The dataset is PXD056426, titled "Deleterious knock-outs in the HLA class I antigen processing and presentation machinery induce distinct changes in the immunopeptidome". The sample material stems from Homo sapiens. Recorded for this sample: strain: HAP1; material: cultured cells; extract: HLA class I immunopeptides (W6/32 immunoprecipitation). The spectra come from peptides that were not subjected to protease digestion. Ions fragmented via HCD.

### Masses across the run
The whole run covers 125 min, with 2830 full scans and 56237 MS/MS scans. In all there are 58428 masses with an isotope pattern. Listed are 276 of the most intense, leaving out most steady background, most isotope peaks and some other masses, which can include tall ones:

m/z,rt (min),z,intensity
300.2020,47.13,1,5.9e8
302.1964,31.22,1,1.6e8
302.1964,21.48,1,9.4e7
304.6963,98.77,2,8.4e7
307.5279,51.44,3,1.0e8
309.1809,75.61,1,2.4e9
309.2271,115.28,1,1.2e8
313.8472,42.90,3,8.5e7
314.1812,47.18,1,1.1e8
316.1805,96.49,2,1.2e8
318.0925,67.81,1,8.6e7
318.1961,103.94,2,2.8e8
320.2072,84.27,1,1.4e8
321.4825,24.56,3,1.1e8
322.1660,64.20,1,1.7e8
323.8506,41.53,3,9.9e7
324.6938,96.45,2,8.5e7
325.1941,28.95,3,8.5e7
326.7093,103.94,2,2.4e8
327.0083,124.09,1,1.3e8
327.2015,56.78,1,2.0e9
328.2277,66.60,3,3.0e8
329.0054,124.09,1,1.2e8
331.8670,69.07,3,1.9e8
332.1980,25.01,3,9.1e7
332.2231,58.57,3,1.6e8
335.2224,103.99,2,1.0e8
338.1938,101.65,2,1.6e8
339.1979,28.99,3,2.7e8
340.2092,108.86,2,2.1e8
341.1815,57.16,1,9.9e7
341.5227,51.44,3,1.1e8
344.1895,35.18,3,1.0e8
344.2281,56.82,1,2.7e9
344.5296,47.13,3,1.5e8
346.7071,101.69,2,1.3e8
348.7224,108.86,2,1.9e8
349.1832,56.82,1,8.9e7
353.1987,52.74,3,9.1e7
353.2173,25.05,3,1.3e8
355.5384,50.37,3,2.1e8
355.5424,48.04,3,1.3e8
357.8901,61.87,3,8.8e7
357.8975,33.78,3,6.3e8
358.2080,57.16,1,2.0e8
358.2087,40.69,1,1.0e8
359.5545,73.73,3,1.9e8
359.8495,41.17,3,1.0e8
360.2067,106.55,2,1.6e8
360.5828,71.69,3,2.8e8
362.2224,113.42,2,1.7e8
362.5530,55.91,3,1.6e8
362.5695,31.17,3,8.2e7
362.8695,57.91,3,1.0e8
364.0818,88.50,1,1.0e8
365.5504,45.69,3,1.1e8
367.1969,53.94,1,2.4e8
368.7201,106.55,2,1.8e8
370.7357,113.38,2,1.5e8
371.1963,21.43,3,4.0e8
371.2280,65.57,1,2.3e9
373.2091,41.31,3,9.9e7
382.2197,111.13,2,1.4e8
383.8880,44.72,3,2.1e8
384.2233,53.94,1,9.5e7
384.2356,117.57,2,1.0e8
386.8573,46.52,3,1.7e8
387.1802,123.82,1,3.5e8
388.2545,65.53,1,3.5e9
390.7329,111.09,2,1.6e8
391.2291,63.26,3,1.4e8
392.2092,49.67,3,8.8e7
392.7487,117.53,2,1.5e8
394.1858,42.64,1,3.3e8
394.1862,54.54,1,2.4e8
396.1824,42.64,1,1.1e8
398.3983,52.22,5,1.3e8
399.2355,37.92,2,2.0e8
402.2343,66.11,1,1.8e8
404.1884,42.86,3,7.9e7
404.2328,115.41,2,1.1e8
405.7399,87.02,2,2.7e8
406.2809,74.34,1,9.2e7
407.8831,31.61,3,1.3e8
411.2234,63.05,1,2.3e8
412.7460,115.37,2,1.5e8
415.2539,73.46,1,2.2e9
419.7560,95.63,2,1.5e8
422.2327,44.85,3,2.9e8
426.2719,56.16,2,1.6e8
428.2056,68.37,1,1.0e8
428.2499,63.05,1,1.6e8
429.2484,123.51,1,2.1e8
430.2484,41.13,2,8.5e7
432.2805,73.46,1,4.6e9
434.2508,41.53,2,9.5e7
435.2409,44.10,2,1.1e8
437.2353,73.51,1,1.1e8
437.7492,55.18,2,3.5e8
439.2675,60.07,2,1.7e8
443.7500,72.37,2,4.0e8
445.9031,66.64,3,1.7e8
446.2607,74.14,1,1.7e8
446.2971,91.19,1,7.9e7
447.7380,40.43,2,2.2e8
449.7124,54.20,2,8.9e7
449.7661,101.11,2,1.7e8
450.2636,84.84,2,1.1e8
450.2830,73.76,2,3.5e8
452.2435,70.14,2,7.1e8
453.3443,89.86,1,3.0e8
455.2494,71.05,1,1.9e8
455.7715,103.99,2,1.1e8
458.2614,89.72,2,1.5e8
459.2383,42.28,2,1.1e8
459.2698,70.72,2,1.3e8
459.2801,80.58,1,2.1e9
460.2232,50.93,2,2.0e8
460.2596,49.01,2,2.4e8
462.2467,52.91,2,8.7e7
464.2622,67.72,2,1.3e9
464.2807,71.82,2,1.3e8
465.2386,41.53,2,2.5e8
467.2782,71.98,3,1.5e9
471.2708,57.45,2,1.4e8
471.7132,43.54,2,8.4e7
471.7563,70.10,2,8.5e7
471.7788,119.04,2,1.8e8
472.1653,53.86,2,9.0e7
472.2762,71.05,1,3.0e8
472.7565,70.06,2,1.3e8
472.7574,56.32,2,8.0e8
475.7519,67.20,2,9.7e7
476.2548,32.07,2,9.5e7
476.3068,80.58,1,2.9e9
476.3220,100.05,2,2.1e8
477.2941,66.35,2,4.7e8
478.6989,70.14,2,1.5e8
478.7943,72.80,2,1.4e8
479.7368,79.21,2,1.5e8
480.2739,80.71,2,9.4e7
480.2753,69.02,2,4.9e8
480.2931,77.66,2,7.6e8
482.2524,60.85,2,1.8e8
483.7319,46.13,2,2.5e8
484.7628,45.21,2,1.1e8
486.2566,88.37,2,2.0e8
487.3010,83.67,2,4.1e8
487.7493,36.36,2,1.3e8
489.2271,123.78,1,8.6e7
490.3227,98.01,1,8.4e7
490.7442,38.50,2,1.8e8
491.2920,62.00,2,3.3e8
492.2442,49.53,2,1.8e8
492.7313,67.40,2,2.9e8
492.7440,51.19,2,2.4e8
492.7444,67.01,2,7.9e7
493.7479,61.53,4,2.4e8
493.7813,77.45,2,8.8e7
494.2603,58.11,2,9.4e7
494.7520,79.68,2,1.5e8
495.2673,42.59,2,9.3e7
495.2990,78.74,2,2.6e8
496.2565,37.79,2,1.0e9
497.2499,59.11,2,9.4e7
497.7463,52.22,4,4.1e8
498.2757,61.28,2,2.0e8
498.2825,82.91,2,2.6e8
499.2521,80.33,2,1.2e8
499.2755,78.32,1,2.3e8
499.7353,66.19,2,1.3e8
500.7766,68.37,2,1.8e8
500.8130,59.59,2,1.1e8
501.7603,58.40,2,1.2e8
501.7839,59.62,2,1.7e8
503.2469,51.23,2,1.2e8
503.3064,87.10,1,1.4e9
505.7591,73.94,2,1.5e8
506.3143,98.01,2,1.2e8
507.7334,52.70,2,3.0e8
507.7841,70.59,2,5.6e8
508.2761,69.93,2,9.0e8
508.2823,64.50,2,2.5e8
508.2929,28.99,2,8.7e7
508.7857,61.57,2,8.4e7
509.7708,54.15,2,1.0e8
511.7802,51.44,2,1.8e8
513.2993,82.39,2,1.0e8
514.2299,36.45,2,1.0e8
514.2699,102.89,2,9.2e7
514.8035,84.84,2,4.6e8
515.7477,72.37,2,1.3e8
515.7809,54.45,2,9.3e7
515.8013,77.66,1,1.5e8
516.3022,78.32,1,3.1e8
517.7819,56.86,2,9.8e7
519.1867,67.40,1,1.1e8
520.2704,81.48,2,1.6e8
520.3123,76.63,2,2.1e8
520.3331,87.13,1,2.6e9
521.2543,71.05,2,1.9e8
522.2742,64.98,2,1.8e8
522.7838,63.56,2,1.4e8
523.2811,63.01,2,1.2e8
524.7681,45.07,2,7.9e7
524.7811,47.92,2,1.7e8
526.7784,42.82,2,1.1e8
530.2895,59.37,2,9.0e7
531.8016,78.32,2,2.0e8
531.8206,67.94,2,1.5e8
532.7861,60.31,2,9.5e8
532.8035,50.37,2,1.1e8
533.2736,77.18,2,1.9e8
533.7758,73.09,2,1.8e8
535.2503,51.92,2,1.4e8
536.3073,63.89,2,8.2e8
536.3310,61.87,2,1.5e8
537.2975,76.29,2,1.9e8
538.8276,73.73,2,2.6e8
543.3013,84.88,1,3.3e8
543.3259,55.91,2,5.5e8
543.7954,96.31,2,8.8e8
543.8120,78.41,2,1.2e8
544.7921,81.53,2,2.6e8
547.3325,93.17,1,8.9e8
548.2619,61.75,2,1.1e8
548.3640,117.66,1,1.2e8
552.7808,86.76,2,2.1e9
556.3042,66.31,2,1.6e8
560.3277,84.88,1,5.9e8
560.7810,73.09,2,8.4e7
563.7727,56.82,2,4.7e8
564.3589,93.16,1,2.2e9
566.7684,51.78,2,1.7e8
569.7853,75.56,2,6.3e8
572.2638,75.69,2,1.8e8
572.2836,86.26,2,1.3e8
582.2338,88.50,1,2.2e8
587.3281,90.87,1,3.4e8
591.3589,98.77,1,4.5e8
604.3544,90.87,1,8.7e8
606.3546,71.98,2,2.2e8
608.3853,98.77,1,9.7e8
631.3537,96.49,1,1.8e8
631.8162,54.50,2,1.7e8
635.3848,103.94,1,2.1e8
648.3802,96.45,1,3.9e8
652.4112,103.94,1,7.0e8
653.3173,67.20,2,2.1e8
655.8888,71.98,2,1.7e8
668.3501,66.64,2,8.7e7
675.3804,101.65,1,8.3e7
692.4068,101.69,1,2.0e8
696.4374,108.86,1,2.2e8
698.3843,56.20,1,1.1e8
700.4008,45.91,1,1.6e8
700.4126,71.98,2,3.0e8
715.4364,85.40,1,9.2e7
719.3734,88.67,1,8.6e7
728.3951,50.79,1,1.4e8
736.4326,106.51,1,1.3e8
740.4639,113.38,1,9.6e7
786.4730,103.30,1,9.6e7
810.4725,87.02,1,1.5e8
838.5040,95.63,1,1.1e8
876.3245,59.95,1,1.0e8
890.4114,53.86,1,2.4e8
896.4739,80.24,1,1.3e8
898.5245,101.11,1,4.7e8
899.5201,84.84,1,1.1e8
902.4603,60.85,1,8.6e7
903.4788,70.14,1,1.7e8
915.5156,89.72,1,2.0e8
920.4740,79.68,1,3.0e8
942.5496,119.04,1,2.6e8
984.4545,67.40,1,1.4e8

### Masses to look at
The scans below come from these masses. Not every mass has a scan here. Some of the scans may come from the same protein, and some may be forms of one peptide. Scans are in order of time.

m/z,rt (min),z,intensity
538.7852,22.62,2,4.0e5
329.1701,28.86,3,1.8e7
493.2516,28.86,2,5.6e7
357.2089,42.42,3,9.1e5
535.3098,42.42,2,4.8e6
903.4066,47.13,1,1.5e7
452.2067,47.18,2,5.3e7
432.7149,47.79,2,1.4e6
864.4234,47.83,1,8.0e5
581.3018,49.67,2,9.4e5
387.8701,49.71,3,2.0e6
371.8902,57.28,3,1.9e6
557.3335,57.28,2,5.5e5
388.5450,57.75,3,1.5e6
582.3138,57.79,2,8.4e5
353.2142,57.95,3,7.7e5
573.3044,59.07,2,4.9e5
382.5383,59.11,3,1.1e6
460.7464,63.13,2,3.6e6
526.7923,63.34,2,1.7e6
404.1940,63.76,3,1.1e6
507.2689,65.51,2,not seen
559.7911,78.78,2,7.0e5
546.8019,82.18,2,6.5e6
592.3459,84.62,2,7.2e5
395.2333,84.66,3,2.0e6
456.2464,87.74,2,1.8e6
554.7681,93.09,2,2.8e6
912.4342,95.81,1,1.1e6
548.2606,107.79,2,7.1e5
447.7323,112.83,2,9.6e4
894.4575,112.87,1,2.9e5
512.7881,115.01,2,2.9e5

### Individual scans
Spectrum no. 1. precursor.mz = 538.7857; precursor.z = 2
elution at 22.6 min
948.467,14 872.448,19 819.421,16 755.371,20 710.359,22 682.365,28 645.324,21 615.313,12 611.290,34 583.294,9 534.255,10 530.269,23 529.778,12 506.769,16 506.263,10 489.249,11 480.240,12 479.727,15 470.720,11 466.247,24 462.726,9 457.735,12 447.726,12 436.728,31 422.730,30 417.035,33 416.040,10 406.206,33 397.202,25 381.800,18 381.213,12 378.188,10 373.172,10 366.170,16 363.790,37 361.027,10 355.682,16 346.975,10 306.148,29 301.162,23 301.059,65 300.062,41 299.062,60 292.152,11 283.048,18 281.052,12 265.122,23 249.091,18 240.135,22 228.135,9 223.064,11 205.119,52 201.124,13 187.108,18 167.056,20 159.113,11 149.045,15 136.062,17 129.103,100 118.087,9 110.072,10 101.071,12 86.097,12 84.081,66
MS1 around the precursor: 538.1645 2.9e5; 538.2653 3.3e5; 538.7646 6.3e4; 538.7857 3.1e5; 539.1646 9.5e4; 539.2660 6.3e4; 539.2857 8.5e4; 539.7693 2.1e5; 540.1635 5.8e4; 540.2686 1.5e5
Fragment ions:
- y1, 118.09
- y2, 205.12
- y8, 819.42
- y9, 948.47
- b3, 373.17
- b6, 645.32
- b8, 872.45
- b8^2, 436.73
- b9^2, 480.24
- y2-18, 187.11
- b2-18, 240.14
- b7-18, 755.37
- b7-18^2, 378.19
- prec-18^2, 529.78
- prec-17^2, 530.27
- imm K-17, 84.08
- imm Q, 101.07
Sequence: KEDGSKQVSV
Probability: 99%
From: Mitochondrial import inner membrane translocase subunit Tim21 (TIMM21, Q9BVV7)

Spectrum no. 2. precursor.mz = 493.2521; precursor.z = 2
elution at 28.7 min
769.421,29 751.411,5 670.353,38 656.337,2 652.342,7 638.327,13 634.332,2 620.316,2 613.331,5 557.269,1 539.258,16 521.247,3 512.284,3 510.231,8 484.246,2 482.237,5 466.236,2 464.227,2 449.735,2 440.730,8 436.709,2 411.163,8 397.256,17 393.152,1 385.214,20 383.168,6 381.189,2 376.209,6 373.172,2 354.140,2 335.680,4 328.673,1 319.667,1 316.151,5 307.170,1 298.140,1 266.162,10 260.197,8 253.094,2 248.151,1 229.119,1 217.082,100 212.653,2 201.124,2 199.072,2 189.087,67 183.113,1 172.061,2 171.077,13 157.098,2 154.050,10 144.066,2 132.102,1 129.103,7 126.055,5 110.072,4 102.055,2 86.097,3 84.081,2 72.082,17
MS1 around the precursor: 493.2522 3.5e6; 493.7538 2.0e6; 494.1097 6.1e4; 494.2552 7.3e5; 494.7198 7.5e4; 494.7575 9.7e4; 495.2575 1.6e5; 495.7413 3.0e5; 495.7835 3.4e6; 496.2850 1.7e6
Fragment ions:
- y1, 132.10
- y2, 260.20
- y3, 397.26
- y4, 512.28
- y5, 613.33
- y5^2, 307.17
- y6, 670.35
- y6^2, 335.68
- y7, 769.42
- y7^2, 385.21
- y8^2, 449.74
- b2, 217.08
- b3, 316.15
- b4, 373.17
- y6-18, 652.34
- y7-18, 751.41
- y7-18^2, 376.21
- y8-18^2, 440.73
- b2-18, 199.07
- b3-18, 298.14
- a2, 189.09
- prec-18^2, 484.25
- internal-VG-28, 129.10
- internal-VG, 157.10
- internal-EV-28, 201.12
- internal-EV, 229.12
- internal-DH, 253.09
- internal-HK, 266.16
- internal-TDH, 354.14
- internal-DHK, 381.19
- internal-GTDH, 411.16
- internal-TDHK, 482.24
- imm V, 72.08
- imm K-17, 84.08
- imm L/I, 86.10
- imm E, 102.06
- imm H, 110.07
Sequence: SEVGTDHKL
Probability: 99%
From: Protein TASOR (TASOR, Q9UK61)

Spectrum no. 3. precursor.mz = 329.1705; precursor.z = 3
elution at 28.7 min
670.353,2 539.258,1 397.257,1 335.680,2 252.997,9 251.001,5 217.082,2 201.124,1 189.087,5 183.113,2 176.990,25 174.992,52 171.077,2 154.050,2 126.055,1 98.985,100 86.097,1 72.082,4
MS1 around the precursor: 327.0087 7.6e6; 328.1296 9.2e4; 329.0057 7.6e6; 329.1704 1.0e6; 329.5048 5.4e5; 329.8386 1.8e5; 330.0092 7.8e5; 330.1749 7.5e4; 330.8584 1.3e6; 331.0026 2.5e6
The same neutral mass as scan 2, in a different charge state and at about the same time. Recurring here: scan 2's b2, y3, y6 and y6^2.
Fragment ions:
- y3, 397.26
- y6, 670.35
- y6^2, 335.68
- b2, 217.08
- a2, 189.09
- imm V, 72.08
- imm L/I, 86.10
Sequence: SEVGTDHKL
Probability: 90%
From: Protein TASOR (TASOR, Q9UK61)

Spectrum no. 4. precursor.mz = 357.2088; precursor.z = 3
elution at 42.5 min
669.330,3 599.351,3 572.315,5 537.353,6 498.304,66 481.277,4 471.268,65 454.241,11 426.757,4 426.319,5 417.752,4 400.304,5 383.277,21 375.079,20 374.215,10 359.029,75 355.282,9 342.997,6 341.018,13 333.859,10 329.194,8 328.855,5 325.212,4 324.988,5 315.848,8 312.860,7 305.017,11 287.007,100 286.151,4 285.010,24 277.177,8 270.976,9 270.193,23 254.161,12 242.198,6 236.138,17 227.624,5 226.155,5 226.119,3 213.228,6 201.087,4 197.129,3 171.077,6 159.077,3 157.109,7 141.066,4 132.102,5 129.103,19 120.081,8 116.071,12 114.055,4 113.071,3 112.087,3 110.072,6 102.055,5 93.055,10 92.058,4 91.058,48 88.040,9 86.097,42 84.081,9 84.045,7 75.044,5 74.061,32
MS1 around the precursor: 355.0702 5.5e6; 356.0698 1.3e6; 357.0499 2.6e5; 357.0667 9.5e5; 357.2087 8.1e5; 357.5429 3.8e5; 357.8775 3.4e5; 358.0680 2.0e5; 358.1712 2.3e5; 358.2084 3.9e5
Fragment ions:
- y3, 374.22
- y4, 471.27
- y4^2, 236.14
- y5, 572.32
- b2, 270.19
- b3, 383.28
- b4, 498.30
- b5, 599.35
- b7^2, 426.76
- y2-17, 201.09
- y4-17, 454.24
- y4-17^2, 227.62
- y6-18, 669.33
- b4-17, 481.28
- b7-18^2, 417.75
- a2, 242.20
- a3, 355.28
- imm T, 74.06
- imm Q-17, 84.05
- imm L/I, 86.10
- imm D, 88.04
- imm R-17, 112.09
Sequence: RLLDTPRQA
Probability: 99%
From: Centrosomal protein of 76 kDa (CEP76, Q8TAP6)

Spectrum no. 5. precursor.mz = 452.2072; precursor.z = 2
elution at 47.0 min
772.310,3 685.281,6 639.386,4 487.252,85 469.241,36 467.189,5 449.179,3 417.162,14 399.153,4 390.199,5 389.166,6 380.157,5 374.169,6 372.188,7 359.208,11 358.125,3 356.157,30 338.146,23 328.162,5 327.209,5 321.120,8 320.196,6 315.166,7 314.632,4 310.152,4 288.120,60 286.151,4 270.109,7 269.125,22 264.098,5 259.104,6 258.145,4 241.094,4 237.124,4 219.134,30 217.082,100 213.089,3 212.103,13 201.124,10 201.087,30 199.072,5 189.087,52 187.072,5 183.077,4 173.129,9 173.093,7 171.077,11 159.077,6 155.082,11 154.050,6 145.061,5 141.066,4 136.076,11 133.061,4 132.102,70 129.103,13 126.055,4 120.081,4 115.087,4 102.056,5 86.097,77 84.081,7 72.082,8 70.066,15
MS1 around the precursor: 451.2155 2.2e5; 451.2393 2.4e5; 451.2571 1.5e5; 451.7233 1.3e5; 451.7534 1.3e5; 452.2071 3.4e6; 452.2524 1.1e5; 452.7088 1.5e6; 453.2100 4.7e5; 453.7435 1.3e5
Fragment ions:
- y1, 132.10
- y2, 219.13
- y5, 390.20
- y6, 487.25
- b2, 217.08
- b3, 288.12
- b4, 417.16
- b8, 685.28
- b9, 772.31
- y2-18, 201.12
- y3-18, 258.15
- y4-18, 315.17
- y5-18, 372.19
- y6-18, 469.24
- b2-18, 199.07
- b3-18, 270.11
- b4-18, 399.15
- a2, 189.09
- a4, 389.17
- internal-GS, 145.06
- internal-PG, 155.08
- internal-EA-28, 173.09
- internal-EA-18, 183.08
- internal-EA, 201.09
- internal-PGG, 212.10
- internal-GGGS, 259.10
- internal-PGGG, 269.13
- internal-PGGGS, 356.16
- imm P, 70.07
- imm L/I, 86.10
- imm E, 102.06
Sequence: SEAEPGGGSL
Probability: 99%
From: Eukaryotic peptide chain release factor GTP-binding subunit ERF3A (GSPT1, P15170)

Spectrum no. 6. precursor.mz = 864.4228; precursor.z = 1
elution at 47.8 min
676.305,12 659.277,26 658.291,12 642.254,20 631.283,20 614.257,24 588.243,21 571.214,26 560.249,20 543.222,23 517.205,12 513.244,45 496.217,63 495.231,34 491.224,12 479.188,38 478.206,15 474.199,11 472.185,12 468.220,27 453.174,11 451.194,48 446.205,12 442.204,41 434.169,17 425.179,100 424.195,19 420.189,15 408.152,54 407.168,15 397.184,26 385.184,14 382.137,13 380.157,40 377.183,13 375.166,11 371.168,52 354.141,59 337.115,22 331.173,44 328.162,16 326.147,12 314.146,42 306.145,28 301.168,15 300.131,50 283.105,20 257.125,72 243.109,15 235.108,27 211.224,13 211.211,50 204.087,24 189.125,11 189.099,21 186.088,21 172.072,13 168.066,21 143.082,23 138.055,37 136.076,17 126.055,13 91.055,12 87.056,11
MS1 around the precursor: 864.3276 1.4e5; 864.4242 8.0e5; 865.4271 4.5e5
Fragment ions:
- y2, 189.13
- b2, 143.08
- b3, 257.13
- b4, 314.15
- b5, 442.20
- b6, 513.24
- b7, 676.31
- b5-18, 424.20
- b5-17, 425.18
- b6-18, 495.23
- b6-17, 496.22
- b7-18, 658.29
- b7-17, 659.28
- internal-ANG, 243.11
- internal-NGQ, 300.13
- internal-AYA, 306.15
- internal-ANGQ, 371.17
- internal-GQAY, 420.19
- imm N, 87.06
- imm Y, 136.08
Sequence: AANGQAYAV
Probability: 99%
From: Pleckstrin homology domain-containing family B member 2 (PLEKHB2, Q96CS7)

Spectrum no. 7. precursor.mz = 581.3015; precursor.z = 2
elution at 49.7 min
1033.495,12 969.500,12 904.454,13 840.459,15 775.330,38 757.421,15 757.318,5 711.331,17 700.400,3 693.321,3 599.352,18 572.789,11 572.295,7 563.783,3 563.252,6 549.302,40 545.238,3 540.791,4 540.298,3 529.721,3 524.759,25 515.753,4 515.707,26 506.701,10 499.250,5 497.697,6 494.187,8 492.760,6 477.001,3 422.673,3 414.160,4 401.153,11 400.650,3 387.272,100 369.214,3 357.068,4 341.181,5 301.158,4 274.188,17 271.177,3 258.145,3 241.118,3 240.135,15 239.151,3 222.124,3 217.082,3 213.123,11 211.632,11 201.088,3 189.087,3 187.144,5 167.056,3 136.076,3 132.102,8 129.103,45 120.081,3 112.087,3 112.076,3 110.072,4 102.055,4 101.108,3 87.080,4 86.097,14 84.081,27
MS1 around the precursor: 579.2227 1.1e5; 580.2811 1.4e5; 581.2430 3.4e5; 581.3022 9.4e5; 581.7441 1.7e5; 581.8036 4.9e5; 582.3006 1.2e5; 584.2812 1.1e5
Fragment ions:
- y1, 132.10
- y3, 387.27
- y5, 599.35
- y6, 700.40
- y7, 757.42
- y8, 904.45
- y9, 1033.50
- b2, 258.15
- b5, 563.25
- b7, 775.33
- b9^2, 515.75
- y2-17, 271.18
- y8-64, 840.46
- y9-64, 969.50
- b2-18, 240.14
- b2-17, 241.12
- b3-64, 341.18
- b5-64, 499.25
- b5-18, 545.24
- b7-64, 711.33
- b7-18, 757.32
- a1, 101.11
- prec-64^2, 549.30
- prec-18^2, 572.30
- prec-17^2, 572.79
- imm K-17, 84.08
- imm L/I, 86.10
- imm E, 102.06
- imm R-17, 112.09
Sequence: KEM[Oxidation]GTPDVRI
Probability: 99%
From: Large ribosomal subunit protein eL31 (RPL31, P62899)

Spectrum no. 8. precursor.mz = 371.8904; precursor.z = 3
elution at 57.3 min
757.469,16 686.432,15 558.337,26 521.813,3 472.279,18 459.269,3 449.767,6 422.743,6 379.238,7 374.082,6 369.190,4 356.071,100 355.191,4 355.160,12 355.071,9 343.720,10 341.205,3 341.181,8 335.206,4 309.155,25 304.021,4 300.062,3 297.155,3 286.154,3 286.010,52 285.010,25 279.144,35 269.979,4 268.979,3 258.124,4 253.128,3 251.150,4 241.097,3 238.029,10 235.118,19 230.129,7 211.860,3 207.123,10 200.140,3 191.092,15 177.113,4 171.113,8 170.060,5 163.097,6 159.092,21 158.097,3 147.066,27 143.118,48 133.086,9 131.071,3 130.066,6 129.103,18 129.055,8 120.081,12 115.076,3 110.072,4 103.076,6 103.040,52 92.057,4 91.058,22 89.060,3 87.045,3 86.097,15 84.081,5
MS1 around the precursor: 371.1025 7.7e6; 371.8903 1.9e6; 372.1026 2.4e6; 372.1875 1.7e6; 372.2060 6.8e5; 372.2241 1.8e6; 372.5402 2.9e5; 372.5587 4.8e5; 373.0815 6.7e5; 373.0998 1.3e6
Fragment ions:
- y5, 558.34
- y6, 686.43
- y6^2, 343.72
- y7, 757.47
- y7^2, 379.24
- y8^2, 472.28
- y9^2, 521.81
- b2, 171.11
- y6-17^2, 335.21
- a2, 143.12
- imm K-17, 84.08
- imm L/I, 86.10
- imm W, 159.09
Sequence: AVWAKGIRNV
Probability: 99%
From: Large ribosomal subunit protein eL31 (RPL31, P62899)

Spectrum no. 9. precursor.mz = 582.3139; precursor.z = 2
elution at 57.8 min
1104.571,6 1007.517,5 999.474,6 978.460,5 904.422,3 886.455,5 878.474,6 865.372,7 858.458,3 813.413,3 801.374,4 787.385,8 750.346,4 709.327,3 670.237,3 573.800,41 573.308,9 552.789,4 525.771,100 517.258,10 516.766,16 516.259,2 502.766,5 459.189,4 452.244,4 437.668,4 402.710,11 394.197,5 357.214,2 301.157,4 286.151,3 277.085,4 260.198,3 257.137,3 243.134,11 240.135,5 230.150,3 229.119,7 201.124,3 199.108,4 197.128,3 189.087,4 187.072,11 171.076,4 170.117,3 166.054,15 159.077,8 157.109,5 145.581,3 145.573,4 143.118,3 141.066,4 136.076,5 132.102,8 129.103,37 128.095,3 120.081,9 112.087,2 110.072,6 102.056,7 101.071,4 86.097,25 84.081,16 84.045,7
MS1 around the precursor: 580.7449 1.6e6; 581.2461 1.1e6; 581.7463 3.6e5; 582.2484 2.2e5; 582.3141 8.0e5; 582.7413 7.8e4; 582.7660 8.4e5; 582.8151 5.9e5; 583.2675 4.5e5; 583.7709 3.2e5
Fragment ions:
- y1, 132.10
- y7, 878.47
- y8, 1007.52
- b2, 286.15
- b6^2, 402.71
- b7^2, 452.24
- b8^2, 516.77
- y2-18, 243.13
- b6-17, 787.39
- b6-17^2, 394.20
- b7-17, 886.46
- prec-18^2, 573.31
- prec-17^2, 573.80
- imm E-18, 84.05
- imm L/I, 86.10
- imm Q, 101.07
- imm E, 102.06
- imm R-17, 112.09
- imm F, 120.08
Sequence: RESFQRVEL
Probability: 99%
From: NF-kappa-B inhibitor-interacting Ras-like protein 2 (NKIRAS2, Q9NYR9)
Probable second peptide in the scan: GELDARDLEM[Oxidation]/2 at m/z 582.76, with y1 166.05, b2 187.07, y6 750.35, y7 865.37, y8 978.46, b9 999.47

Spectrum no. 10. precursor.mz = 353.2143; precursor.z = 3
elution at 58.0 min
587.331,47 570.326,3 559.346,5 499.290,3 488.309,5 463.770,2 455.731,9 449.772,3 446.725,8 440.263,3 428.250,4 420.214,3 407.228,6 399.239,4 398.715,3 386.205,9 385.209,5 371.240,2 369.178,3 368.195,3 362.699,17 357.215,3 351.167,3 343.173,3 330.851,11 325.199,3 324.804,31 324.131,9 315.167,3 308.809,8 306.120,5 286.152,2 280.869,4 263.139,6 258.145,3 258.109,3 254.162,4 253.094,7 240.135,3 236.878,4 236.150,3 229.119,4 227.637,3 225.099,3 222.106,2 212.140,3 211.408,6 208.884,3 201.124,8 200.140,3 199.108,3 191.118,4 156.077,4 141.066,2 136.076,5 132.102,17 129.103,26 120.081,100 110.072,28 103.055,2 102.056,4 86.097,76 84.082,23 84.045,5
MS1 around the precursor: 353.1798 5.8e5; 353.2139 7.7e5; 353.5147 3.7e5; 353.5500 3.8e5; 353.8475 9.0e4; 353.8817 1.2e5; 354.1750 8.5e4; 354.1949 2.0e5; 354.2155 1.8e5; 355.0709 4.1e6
Fragment ions:
- y1, 132.10
- y4, 488.31
- y5, 559.35
- b2, 258.15
- b3, 386.21
- b4, 499.29
- b5, 570.33
- b7^2, 407.23
- b8^2, 463.77
- b2-18, 240.14
- b3-18, 368.20
- b3-17, 369.18
- b7-17^2, 398.72
- internal-AKD, 315.17
- internal-KDL, 357.22
- internal-IAKD, 428.25
- imm E-18, 84.05
- imm K-17, 84.08
- imm L/I, 86.10
- imm E, 102.06
Sequence: KEQIAKDLL
Probability: 99%
From: Mesoderm induction early response protein 2 (MIER2, Q8N344)

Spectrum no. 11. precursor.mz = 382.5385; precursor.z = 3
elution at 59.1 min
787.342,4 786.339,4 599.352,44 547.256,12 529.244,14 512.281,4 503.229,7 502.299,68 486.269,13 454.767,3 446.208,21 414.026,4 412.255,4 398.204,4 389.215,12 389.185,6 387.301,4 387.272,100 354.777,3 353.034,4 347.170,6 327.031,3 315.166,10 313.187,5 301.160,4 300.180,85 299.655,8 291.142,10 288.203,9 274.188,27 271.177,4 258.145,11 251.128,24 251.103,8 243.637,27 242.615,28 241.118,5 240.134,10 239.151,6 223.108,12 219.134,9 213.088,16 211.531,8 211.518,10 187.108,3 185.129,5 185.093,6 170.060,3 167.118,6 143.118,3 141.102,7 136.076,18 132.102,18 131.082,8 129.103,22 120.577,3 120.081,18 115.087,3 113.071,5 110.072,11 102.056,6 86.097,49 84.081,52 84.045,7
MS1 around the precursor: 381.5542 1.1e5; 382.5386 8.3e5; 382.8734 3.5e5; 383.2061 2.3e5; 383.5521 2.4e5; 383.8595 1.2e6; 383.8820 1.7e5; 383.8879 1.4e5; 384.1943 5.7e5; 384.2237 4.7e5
Against scan 7, this peptide measures about 15.99 Da lighter. The peaks in common include that scan's b2, y1, y3 and y5. Shifted by that mass: scan 7's b5 to 547.26.
Fragment ions:
- y1, 132.10
- y2, 288.20
- y3, 387.27
- y4, 502.30
- y5, 599.35
- y5^2, 300.18
- b2, 258.15
- b3, 389.19
- b4, 446.21
- b5, 547.26
- y2-17, 271.18
- b2-18, 240.13
- b2-17, 241.12
- b5-18, 529.24
- internal-PD-28, 185.09
- internal-PD, 213.09
- imm E-18, 84.05
- imm K-17, 84.08
- imm L/I, 86.10
- imm E, 102.06
Sequence: KEMGTPDVRI
Probability: 99%
From: Large ribosomal subunit protein eL31 (RPL31, P62899)

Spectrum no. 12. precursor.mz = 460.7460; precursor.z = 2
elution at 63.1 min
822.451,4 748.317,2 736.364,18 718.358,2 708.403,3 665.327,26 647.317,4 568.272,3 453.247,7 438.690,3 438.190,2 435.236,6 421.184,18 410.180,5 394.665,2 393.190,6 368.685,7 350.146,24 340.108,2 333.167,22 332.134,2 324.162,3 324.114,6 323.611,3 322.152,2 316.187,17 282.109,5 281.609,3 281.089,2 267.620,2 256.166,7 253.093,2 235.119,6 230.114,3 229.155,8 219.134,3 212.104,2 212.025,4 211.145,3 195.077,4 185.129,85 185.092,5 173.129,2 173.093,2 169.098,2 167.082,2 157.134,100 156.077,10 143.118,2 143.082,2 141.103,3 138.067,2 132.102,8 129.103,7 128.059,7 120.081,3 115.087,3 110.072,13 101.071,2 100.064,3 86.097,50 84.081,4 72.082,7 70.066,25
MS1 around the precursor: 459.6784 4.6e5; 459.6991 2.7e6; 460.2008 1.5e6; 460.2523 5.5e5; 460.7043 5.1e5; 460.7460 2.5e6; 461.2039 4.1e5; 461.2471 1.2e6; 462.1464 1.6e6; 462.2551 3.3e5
Fragment ions:
- y1, 132.10
- y2, 219.13
- y3, 316.19
- y4, 453.25
- y5, 568.27
- y6, 665.33
- y6^2, 333.17
- y7, 736.36
- y7^2, 368.69
- b2, 185.13
- b3, 256.17
- y4-18, 435.24
- y6-18, 647.32
- y6-18^2, 324.16
- y7-18, 718.36
- a2, 157.13
- internal-AP-28, 141.10
- internal-PS-18, 167.08
- internal-AP, 169.10
- internal-PS, 185.09
- internal-HP, 235.12
- internal-DH, 253.09
- internal-HPS, 322.15
- internal-PDH, 350.15
- internal-APDH, 421.18
- imm P, 70.07
- imm L/I, 86.10
- imm H, 110.07
Sequence: ALAPDHPSL
Probability: 99%
From: Nephrocystin-3 (NPHP3, Q7Z494)

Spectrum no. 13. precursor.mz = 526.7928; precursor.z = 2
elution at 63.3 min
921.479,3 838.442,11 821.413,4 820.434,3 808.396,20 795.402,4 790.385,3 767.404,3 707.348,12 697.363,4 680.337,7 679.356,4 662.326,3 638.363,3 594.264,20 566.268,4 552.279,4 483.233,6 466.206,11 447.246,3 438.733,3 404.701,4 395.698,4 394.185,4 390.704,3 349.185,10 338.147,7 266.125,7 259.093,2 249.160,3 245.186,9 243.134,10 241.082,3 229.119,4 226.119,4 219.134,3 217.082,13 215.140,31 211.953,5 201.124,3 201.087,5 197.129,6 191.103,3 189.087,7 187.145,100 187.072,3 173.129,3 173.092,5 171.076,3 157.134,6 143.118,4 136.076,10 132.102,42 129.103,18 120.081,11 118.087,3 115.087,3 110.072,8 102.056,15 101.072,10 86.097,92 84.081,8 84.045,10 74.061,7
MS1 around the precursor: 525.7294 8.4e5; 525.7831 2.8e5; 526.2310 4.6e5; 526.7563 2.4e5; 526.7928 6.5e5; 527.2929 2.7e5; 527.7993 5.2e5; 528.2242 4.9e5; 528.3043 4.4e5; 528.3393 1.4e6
Fragment ions:
- y1, 132.10
- y2, 245.19
- y5, 638.36
- y6, 767.40
- y7, 838.44
- b2, 215.14
- b5, 552.28
- b6, 680.34
- b7, 808.40
- b7^2, 404.70
- b8, 921.48
- y7-18, 820.43
- y7-17, 821.41
- b2-18, 197.13
- b6-18, 662.33
- b7-18, 790.39
- b7-18^2, 395.70
- a1, 74.06
- a2, 187.15
- internal-AE-28, 173.09
- internal-AE, 201.09
- internal-HQ, 266.13
- internal-AEH, 338.15
- internal-HQQ, 394.19
- internal-AEHQ, 466.21
- imm E-18, 84.05
- imm L/I, 86.10
- imm Q, 101.07
- imm E, 102.06
- imm H, 110.07
Sequence: TLAEHQQLI
Probability: 99%
From: Ubiquitin carboxyl-terminal hydrolase isozyme L5 (UCHL5, Q9Y5K5)

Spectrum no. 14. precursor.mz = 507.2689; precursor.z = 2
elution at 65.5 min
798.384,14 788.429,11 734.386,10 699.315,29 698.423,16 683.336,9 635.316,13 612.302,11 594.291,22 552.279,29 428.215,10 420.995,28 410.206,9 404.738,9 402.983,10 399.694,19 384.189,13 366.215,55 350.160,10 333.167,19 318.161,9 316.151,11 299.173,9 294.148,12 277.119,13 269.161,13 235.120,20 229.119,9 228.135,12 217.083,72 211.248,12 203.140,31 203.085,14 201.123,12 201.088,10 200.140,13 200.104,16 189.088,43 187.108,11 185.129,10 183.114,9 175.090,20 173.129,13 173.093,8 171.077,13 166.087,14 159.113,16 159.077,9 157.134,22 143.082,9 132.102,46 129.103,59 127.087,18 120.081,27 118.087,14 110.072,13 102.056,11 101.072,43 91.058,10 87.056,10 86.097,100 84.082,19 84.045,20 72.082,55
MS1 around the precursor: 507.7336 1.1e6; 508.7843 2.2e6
Fragment ions:
- y1, 132.10
- y2, 203.14
- b2, 200.10
- b3, 299.17
- b4, 428.22
- b6, 612.30
- b7, 683.34
- y2-18, 185.13
- b4-18, 410.21
- b6-18, 594.29
- a1, 101.07
- internal-PSAQ, 384.19
- imm V, 72.08
- imm E-18, 84.05
- imm L/I, 86.10
- imm E, 102.06
Sequence: QAVEPSAQAL
Probability: 95%
From: DNA excision repair protein ERCC-6 (ERCC6, Q03468)
Probable second peptide in the scan: SEVM[Oxidation]GEPHL/2 at m/z 507.73, with b2 217.08, y2 269.16, b3 316.15, y3 366.22, y5 552.28, y6 699.32, y7 798.38

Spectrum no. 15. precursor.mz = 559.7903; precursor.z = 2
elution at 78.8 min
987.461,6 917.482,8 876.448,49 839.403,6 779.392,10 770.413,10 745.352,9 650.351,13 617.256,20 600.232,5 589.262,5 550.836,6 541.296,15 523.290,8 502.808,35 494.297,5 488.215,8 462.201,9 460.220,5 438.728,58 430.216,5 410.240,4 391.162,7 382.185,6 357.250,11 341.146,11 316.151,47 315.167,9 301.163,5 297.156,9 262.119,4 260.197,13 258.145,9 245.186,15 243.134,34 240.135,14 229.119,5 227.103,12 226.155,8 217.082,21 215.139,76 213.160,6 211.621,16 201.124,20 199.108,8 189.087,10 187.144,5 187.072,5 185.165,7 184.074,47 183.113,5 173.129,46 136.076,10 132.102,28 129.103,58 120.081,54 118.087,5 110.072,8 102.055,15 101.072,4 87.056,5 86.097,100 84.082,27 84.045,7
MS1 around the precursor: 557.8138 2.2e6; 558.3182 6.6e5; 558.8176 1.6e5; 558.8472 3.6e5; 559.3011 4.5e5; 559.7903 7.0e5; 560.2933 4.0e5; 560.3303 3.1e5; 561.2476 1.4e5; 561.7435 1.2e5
Fragment ions:
- y1, 132.10
- y2, 260.20
- y5, 650.35
- y6, 779.39
- y7, 876.45
- y7^2, 438.73
- b2, 243.13
- y7-17^2, 430.22
- a2, 215.14
- internal-EP-28, 199.11
- internal-EP, 227.10
- internal-EK-18, 240.14
- internal-EK, 258.15
- internal-NF, 262.12
- internal-PEN, 341.15
- internal-ENF, 391.16
- internal-PENF, 488.22
- internal-PENFE, 617.26
- internal-PENFEK, 745.35
- imm E-18, 84.05
- imm K-17, 84.08
- imm L/I, 86.10
- imm N, 87.06
- imm E, 102.06
- imm F, 120.08
Sequence: LEPENFEKL
Probability: 99%
From: Ubiquitin carboxyl-terminal hydrolase isozyme L5 (UCHL5, Q9Y5K5)

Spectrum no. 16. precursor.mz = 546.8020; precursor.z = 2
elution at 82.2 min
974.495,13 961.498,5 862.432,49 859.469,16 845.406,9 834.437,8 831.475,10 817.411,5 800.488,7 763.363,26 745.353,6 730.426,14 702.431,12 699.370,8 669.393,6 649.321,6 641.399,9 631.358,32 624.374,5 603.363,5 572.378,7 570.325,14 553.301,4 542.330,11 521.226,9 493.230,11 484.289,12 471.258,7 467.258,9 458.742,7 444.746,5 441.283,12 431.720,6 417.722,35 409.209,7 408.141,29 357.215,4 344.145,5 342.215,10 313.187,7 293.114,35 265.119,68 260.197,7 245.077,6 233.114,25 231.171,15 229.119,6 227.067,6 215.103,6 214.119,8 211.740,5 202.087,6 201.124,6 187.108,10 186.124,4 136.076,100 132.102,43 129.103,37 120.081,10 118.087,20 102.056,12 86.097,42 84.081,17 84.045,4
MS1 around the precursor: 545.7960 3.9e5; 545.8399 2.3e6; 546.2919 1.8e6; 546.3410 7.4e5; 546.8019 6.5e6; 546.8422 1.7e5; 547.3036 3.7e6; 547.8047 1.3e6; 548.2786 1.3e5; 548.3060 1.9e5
Fragment ions:
- y1, 132.10
- y2, 231.17
- y5, 572.38
- y7, 800.49
- b2, 293.11
- b3, 408.14
- b4, 521.23
- b5, 649.32
- b6, 763.36
- b7, 862.43
- b7^2, 431.72
- b8, 961.50
- b6-18, 745.35
- b7-17, 845.41
- a2, 265.12
- a4, 493.23
- a7, 834.44
- internal-NV-28, 186.12
- internal-DI-28, 201.12
- internal-NV, 214.12
- internal-ED-18, 227.07
- internal-DI, 229.12
- internal-ED, 245.08
- internal-NVV, 313.19
- internal-KNV, 342.22
- internal-DIK, 357.22
- internal-KNVV, 441.28
- internal-DIKN, 471.26
- imm E-18, 84.05
- imm K-17, 84.08
- imm L/I, 86.10
- imm E, 102.06
- imm Y, 136.08
Sequence: YEDIKNVVL
Probability: 99%
From: Carnosine N-methyltransferase (CARNMT1, Q8N4J0)

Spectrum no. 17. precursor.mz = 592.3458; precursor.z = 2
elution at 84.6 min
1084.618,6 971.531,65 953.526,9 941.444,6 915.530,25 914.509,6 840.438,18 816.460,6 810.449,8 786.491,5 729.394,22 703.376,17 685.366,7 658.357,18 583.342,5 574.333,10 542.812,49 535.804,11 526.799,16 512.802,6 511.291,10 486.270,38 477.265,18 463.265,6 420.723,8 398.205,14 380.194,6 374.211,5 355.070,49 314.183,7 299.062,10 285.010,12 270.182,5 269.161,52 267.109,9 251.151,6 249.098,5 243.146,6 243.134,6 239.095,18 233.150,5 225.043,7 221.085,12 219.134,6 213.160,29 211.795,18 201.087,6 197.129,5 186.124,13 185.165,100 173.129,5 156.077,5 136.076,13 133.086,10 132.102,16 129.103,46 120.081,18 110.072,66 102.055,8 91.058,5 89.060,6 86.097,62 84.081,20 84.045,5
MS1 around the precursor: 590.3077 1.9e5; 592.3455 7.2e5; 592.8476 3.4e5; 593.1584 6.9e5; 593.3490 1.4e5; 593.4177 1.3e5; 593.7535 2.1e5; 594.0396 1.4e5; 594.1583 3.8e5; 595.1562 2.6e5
Fragment ions:
- y1, 132.10
- y2, 269.16
- y3, 398.21
- y4, 511.29
- y5, 658.36
- y6, 729.39
- y8, 914.51
- y9, 971.53
- y9^2, 486.27
- y10, 1084.62
- y10^2, 542.81
- b2, 213.16
- b3, 270.18
- b8, 786.49
- b9, 915.53
- b10^2, 526.80
- y2-18, 251.15
- y3-18, 380.19
- y9-18, 953.53
- y9-18^2, 477.27
- a2, 185.17
- prec-18^2, 583.34
- internal-GK, 186.12
- internal-LE, 243.13
- internal-GGK, 243.15
- internal-EH-18, 249.10
- internal-EH, 267.11
- internal-GGKA, 314.18
- imm E-18, 84.05
- imm K-17, 84.08
- imm L/I, 86.10
- imm E, 102.06
- imm H, 110.07
- imm F, 120.08
Sequence: VLGGKAFLEHL
Probability: 99%
From: Centrosomal protein of 76 kDa (CEP76, Q8TAP6)

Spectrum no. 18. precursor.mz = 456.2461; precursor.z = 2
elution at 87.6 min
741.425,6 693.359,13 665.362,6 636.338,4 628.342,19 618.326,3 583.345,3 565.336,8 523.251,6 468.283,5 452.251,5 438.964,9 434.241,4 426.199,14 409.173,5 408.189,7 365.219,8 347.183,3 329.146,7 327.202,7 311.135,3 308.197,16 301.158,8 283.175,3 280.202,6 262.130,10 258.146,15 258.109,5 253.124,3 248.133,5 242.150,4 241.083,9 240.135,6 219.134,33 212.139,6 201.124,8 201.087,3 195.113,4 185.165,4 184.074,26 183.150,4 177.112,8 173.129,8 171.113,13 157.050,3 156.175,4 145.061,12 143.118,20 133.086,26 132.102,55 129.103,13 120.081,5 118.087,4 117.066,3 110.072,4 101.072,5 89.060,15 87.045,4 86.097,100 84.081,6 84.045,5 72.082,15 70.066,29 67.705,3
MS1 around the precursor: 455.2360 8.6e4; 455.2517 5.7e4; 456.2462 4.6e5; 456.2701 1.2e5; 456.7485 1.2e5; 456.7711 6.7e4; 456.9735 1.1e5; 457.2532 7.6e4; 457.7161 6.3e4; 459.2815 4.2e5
Fragment ions:
- y1, 132.10
- y2, 219.13
- y6, 583.35
- b2, 258.11
- b3, 329.15
- b4, 426.20
- b5, 523.25
- b6, 636.34
- b7, 693.36
- y2-18, 201.12
- y3-18, 258.15
- y5-18, 468.28
- y6-18, 565.34
- b2-17, 241.08
- b3-18, 311.14
- b4-18, 408.19
- b4-17, 409.17
- b6-18, 618.33
- a1, 101.07
- a7, 665.36
- internal-GS-28, 117.07
- internal-LG-28, 143.12
- internal-GS, 145.06
- internal-LG, 171.11
- internal-PP, 195.11
- internal-EA, 201.09
- internal-PPL, 308.20
- internal-PPLG, 365.22
- internal-PPLGS, 452.25
- imm P, 70.07
- imm E-18, 84.05
- imm L/I, 86.10
Sequence: QEAPPLGSL
Probability: 99%
From: Microtubule-associated serine/threonine-protein kinase 4 (MAST4, O15021)

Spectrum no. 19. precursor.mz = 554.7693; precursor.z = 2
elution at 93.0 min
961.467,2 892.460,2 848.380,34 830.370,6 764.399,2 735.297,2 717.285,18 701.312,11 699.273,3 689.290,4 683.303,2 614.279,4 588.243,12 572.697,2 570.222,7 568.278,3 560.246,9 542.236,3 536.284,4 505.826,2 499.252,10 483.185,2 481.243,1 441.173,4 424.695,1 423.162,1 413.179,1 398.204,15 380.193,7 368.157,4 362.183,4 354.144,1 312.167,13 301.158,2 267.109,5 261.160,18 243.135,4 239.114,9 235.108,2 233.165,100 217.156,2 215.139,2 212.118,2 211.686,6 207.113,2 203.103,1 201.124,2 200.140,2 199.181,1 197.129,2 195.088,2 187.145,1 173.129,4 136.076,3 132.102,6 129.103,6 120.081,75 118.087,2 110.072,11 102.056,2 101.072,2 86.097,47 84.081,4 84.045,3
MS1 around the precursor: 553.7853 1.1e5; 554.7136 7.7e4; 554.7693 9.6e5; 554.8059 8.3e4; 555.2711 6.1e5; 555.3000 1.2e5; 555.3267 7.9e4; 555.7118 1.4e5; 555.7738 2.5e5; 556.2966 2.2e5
Fragment ions:
- y1, 132.10
- y3, 398.20
- y4, 499.25
- y5, 614.28
- y6, 701.31
- y8, 961.47
- b2, 261.16
- y2-18, 243.14
- y3-18, 380.19
- y4-18, 481.24
- y6-18, 683.30
- a2, 233.17
- internal-FS-28, 207.11
- internal-FS, 235.11
- internal-TH, 239.11
- internal-HE, 267.11
- internal-DTH, 354.14
- internal-THE, 368.16
- internal-SDTH, 441.17
- internal-DTHE, 483.19
- imm E-18, 84.05
- imm L/I, 86.10
- imm E, 102.06
- imm H, 110.07
- imm F, 120.08
Sequence: FIFSDTHEL
Probability: 99%
From: Protein mono-ADP-ribosyltransferase PARP4 (PARP4, Q9UKK3)

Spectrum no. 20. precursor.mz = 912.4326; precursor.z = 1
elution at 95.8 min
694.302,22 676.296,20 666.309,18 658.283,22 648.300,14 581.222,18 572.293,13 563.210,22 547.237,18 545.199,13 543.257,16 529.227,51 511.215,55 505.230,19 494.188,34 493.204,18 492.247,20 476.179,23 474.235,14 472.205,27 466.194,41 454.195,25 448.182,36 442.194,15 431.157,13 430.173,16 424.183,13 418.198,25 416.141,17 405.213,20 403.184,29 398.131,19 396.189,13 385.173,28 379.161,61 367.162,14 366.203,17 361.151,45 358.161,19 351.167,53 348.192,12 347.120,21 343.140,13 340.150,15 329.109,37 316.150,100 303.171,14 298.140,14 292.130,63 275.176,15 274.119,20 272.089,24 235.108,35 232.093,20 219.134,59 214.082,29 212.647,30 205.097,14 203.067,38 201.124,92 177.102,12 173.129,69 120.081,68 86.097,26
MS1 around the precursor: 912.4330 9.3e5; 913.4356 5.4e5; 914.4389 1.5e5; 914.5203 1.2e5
Fragment ions:
- y2, 219.13
- y3, 366.20
- b2, 201.12
- b3, 316.15
- b4, 403.18
- b6, 547.24
- b7, 694.30
- y3-18, 348.19
- y4-18, 405.21
- y5-18, 492.25
- b4-18, 385.17
- b5-18, 472.21
- b6-18, 529.23
- b7-18, 676.30
- a2, 173.13
- a7, 666.31
- internal-SSG-18, 214.08
- internal-SSG, 232.09
- internal-SGF-18, 274.12
- internal-SGF, 292.13
- internal-DSSG, 347.12
- internal-SSGF, 379.16
- imm L/I, 86.10
- imm F, 120.08
Sequence: SLDSSGFSL
Probability: 99%
From: Protein mono-ADP-ribosyltransferase PARP4 (PARP4, Q9UKK3)

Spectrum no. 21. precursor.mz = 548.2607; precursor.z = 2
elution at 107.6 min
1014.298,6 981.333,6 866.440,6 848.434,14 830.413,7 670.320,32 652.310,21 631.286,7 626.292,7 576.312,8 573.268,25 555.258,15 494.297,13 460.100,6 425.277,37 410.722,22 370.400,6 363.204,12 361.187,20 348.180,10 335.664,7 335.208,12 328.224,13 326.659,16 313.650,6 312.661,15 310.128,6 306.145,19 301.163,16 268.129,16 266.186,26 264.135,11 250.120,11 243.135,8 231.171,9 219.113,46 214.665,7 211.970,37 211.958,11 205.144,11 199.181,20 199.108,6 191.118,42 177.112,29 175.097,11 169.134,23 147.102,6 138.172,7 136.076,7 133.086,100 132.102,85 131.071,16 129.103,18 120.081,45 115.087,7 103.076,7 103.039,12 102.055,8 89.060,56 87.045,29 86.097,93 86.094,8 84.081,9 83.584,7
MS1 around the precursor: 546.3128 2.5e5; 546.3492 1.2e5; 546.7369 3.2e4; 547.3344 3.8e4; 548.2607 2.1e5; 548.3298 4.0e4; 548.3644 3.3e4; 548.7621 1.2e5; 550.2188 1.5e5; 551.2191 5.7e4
Fragment ions: no ion series assigned
Sequence: no reliable match

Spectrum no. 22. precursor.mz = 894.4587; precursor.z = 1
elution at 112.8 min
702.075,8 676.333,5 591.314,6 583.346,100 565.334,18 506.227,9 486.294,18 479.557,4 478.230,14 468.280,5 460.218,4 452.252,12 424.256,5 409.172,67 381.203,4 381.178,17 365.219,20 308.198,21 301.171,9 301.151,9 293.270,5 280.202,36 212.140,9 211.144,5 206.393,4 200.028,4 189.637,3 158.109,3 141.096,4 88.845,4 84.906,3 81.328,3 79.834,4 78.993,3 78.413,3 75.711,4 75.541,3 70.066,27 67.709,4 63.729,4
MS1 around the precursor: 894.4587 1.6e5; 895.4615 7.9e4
Against scan 18, this peptide measures about 17.03 Da lighter. The peaks in common include that scan's y6. Shifted by that mass: that scan's b4 to 409.17, b5 to 506.23, b7 to 676.33.
Fragment ions:
- y5, 486.29
- y6, 583.35
- b4, 409.17
- b5, 506.23
- b7, 676.33
- y5-18, 468.28
- y6-18, 565.33
- a4, 381.18
- a5, 478.23
- internal-PL, 211.14
- internal-PPL, 308.20
- internal-PPLG, 365.22
- internal-PPLGS, 452.25
- imm P, 70.07
Sequence: [Gln->pyro-Glu]-QEAPPLGSL
Probability: 98%
From: Microtubule-associated serine/threonine-protein kinase 4 (MAST4, O15021)

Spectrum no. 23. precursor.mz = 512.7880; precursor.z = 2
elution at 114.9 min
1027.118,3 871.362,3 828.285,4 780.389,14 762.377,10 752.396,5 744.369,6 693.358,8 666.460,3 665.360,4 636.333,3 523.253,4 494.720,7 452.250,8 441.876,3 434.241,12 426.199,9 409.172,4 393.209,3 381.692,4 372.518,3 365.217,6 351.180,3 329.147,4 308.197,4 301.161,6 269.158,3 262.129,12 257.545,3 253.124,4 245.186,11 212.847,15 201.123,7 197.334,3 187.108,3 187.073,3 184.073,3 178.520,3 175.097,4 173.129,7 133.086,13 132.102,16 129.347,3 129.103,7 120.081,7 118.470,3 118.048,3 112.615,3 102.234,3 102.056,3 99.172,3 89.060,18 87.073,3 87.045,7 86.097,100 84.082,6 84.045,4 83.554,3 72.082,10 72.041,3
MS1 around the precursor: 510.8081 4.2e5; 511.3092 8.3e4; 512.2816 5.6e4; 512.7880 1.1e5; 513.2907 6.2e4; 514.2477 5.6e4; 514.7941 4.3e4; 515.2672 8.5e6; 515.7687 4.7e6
Compared with scan 18, this peptide measures about 113.08 Da heavier. The peaks in common include that scan's b3, b4, b5, b6, b7 and y1.
Fragment ions:
- y1, 132.10
- y2, 245.19
- b3, 329.15
- b4, 426.20
- b5, 523.25
- b6, 636.33
- b7, 693.36
- b8, 780.39
- b4-17, 409.17
- b8-18, 762.38
- a7, 665.36
- a8, 752.40
- internal-SL-28, 173.13
- internal-SL, 201.12
- internal-PPL, 308.20
- internal-PPLG, 365.22
- internal-PPLGS, 452.25
- imm E-18, 84.05
- imm L/I, 86.10
- imm E, 102.06
Sequence: QEAPPLGSLL
Probability: 99%
From: Microtubule-associated serine/threonine-protein kinase 4 (MAST4, O15021)

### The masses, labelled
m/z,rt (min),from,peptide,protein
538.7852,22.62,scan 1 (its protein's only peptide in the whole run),KEDGSKQVSV,TIMM21 (rests on one peptide)
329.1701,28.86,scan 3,SEVGTDHKL,TASOR
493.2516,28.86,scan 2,SEVGTDHKL,TASOR
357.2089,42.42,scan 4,RLLDTPRQA,CEP76
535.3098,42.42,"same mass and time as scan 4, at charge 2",RLLDTPRQA,CEP76
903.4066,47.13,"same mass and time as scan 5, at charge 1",SEAEPGGGSL,GSPT1
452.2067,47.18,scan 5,SEAEPGGGSL,GSPT1
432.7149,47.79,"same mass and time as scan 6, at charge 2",AANGQAYAV,PLEKHB2
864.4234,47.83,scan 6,AANGQAYAV,PLEKHB2
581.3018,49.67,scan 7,KEM[Oxidation]GTPDVRI,RPL31
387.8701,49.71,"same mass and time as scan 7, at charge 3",KEM[Oxidation]GTPDVRI,RPL31
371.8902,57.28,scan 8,AVWAKGIRNV,RPL31
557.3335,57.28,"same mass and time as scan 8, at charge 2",AVWAKGIRNV,RPL31
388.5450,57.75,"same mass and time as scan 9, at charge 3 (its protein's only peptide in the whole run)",RESFQRVEL,NKIRAS2 (rests on one peptide)
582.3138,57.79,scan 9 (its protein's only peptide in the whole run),RESFQRVEL,NKIRAS2 (rests on one peptide)
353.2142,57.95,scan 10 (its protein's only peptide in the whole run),KEQIAKDLL,MIER2 (rests on one peptide)
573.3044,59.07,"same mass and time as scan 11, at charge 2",KEMGTPDVRI,RPL31
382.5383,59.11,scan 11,KEMGTPDVRI,RPL31
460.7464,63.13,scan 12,ALAPDHPSL,NPHP3
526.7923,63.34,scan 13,TLAEHQQLI,UCHL5
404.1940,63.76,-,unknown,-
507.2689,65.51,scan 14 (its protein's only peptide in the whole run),QAVEPSAQAL,ERCC6 (rests on one peptide)
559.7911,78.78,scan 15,LEPENFEKL,UCHL5
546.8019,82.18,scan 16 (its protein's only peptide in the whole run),YEDIKNVVL,CARNMT1 (rests on one peptide)
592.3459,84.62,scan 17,VLGGKAFLEHL,CEP76
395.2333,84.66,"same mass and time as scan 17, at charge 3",VLGGKAFLEHL,CEP76
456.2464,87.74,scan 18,QEAPPLGSL,MAST4
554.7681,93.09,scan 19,FIFSDTHEL,PARP4
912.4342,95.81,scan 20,SLDSSGFSL,PARP4
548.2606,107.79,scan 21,unknown,-
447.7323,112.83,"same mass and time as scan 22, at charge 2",[Gln->pyro-Glu]-QEAPPLGSL,MAST4
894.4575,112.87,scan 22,[Gln->pyro-Glu]-QEAPPLGSL,MAST4
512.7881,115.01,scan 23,QEAPPLGSLL,MAST4

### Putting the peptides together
- Scans 4 and 17: 2 peptides of Centrosomal protein of 76 kDa (CEP76, Q8TAP6). These scans cover residues 112-122 and 331-339 of its 659 residues.
- Scans 7, 8 and 11: 2 peptides of Large ribosomal subunit protein eL31 (RPL31, P62899). These scans cover residues 55-64 and 71-80 of its 125 residues.
- Scans 13 and 15: 2 peptides of Ubiquitin carboxyl-terminal hydrolase isozyme L5 (UCHL5, Q9Y5K5). These scans cover residues 38-46 and 302-310 of its 329 residues.
- Scans 18, 22 and 23: 2 peptides of Microtubule-associated serine/threonine-protein kinase 4 (MAST4, O15021). These scans cover residues 1594-1603 of its 2623 residues.
- Scans 19 and 20: 2 peptides of Protein mono-ADP-ribosyltransferase PARP4 (PARP4, Q9UKK3). These scans cover residues 797-805 and 823-831 of its 1724 residues.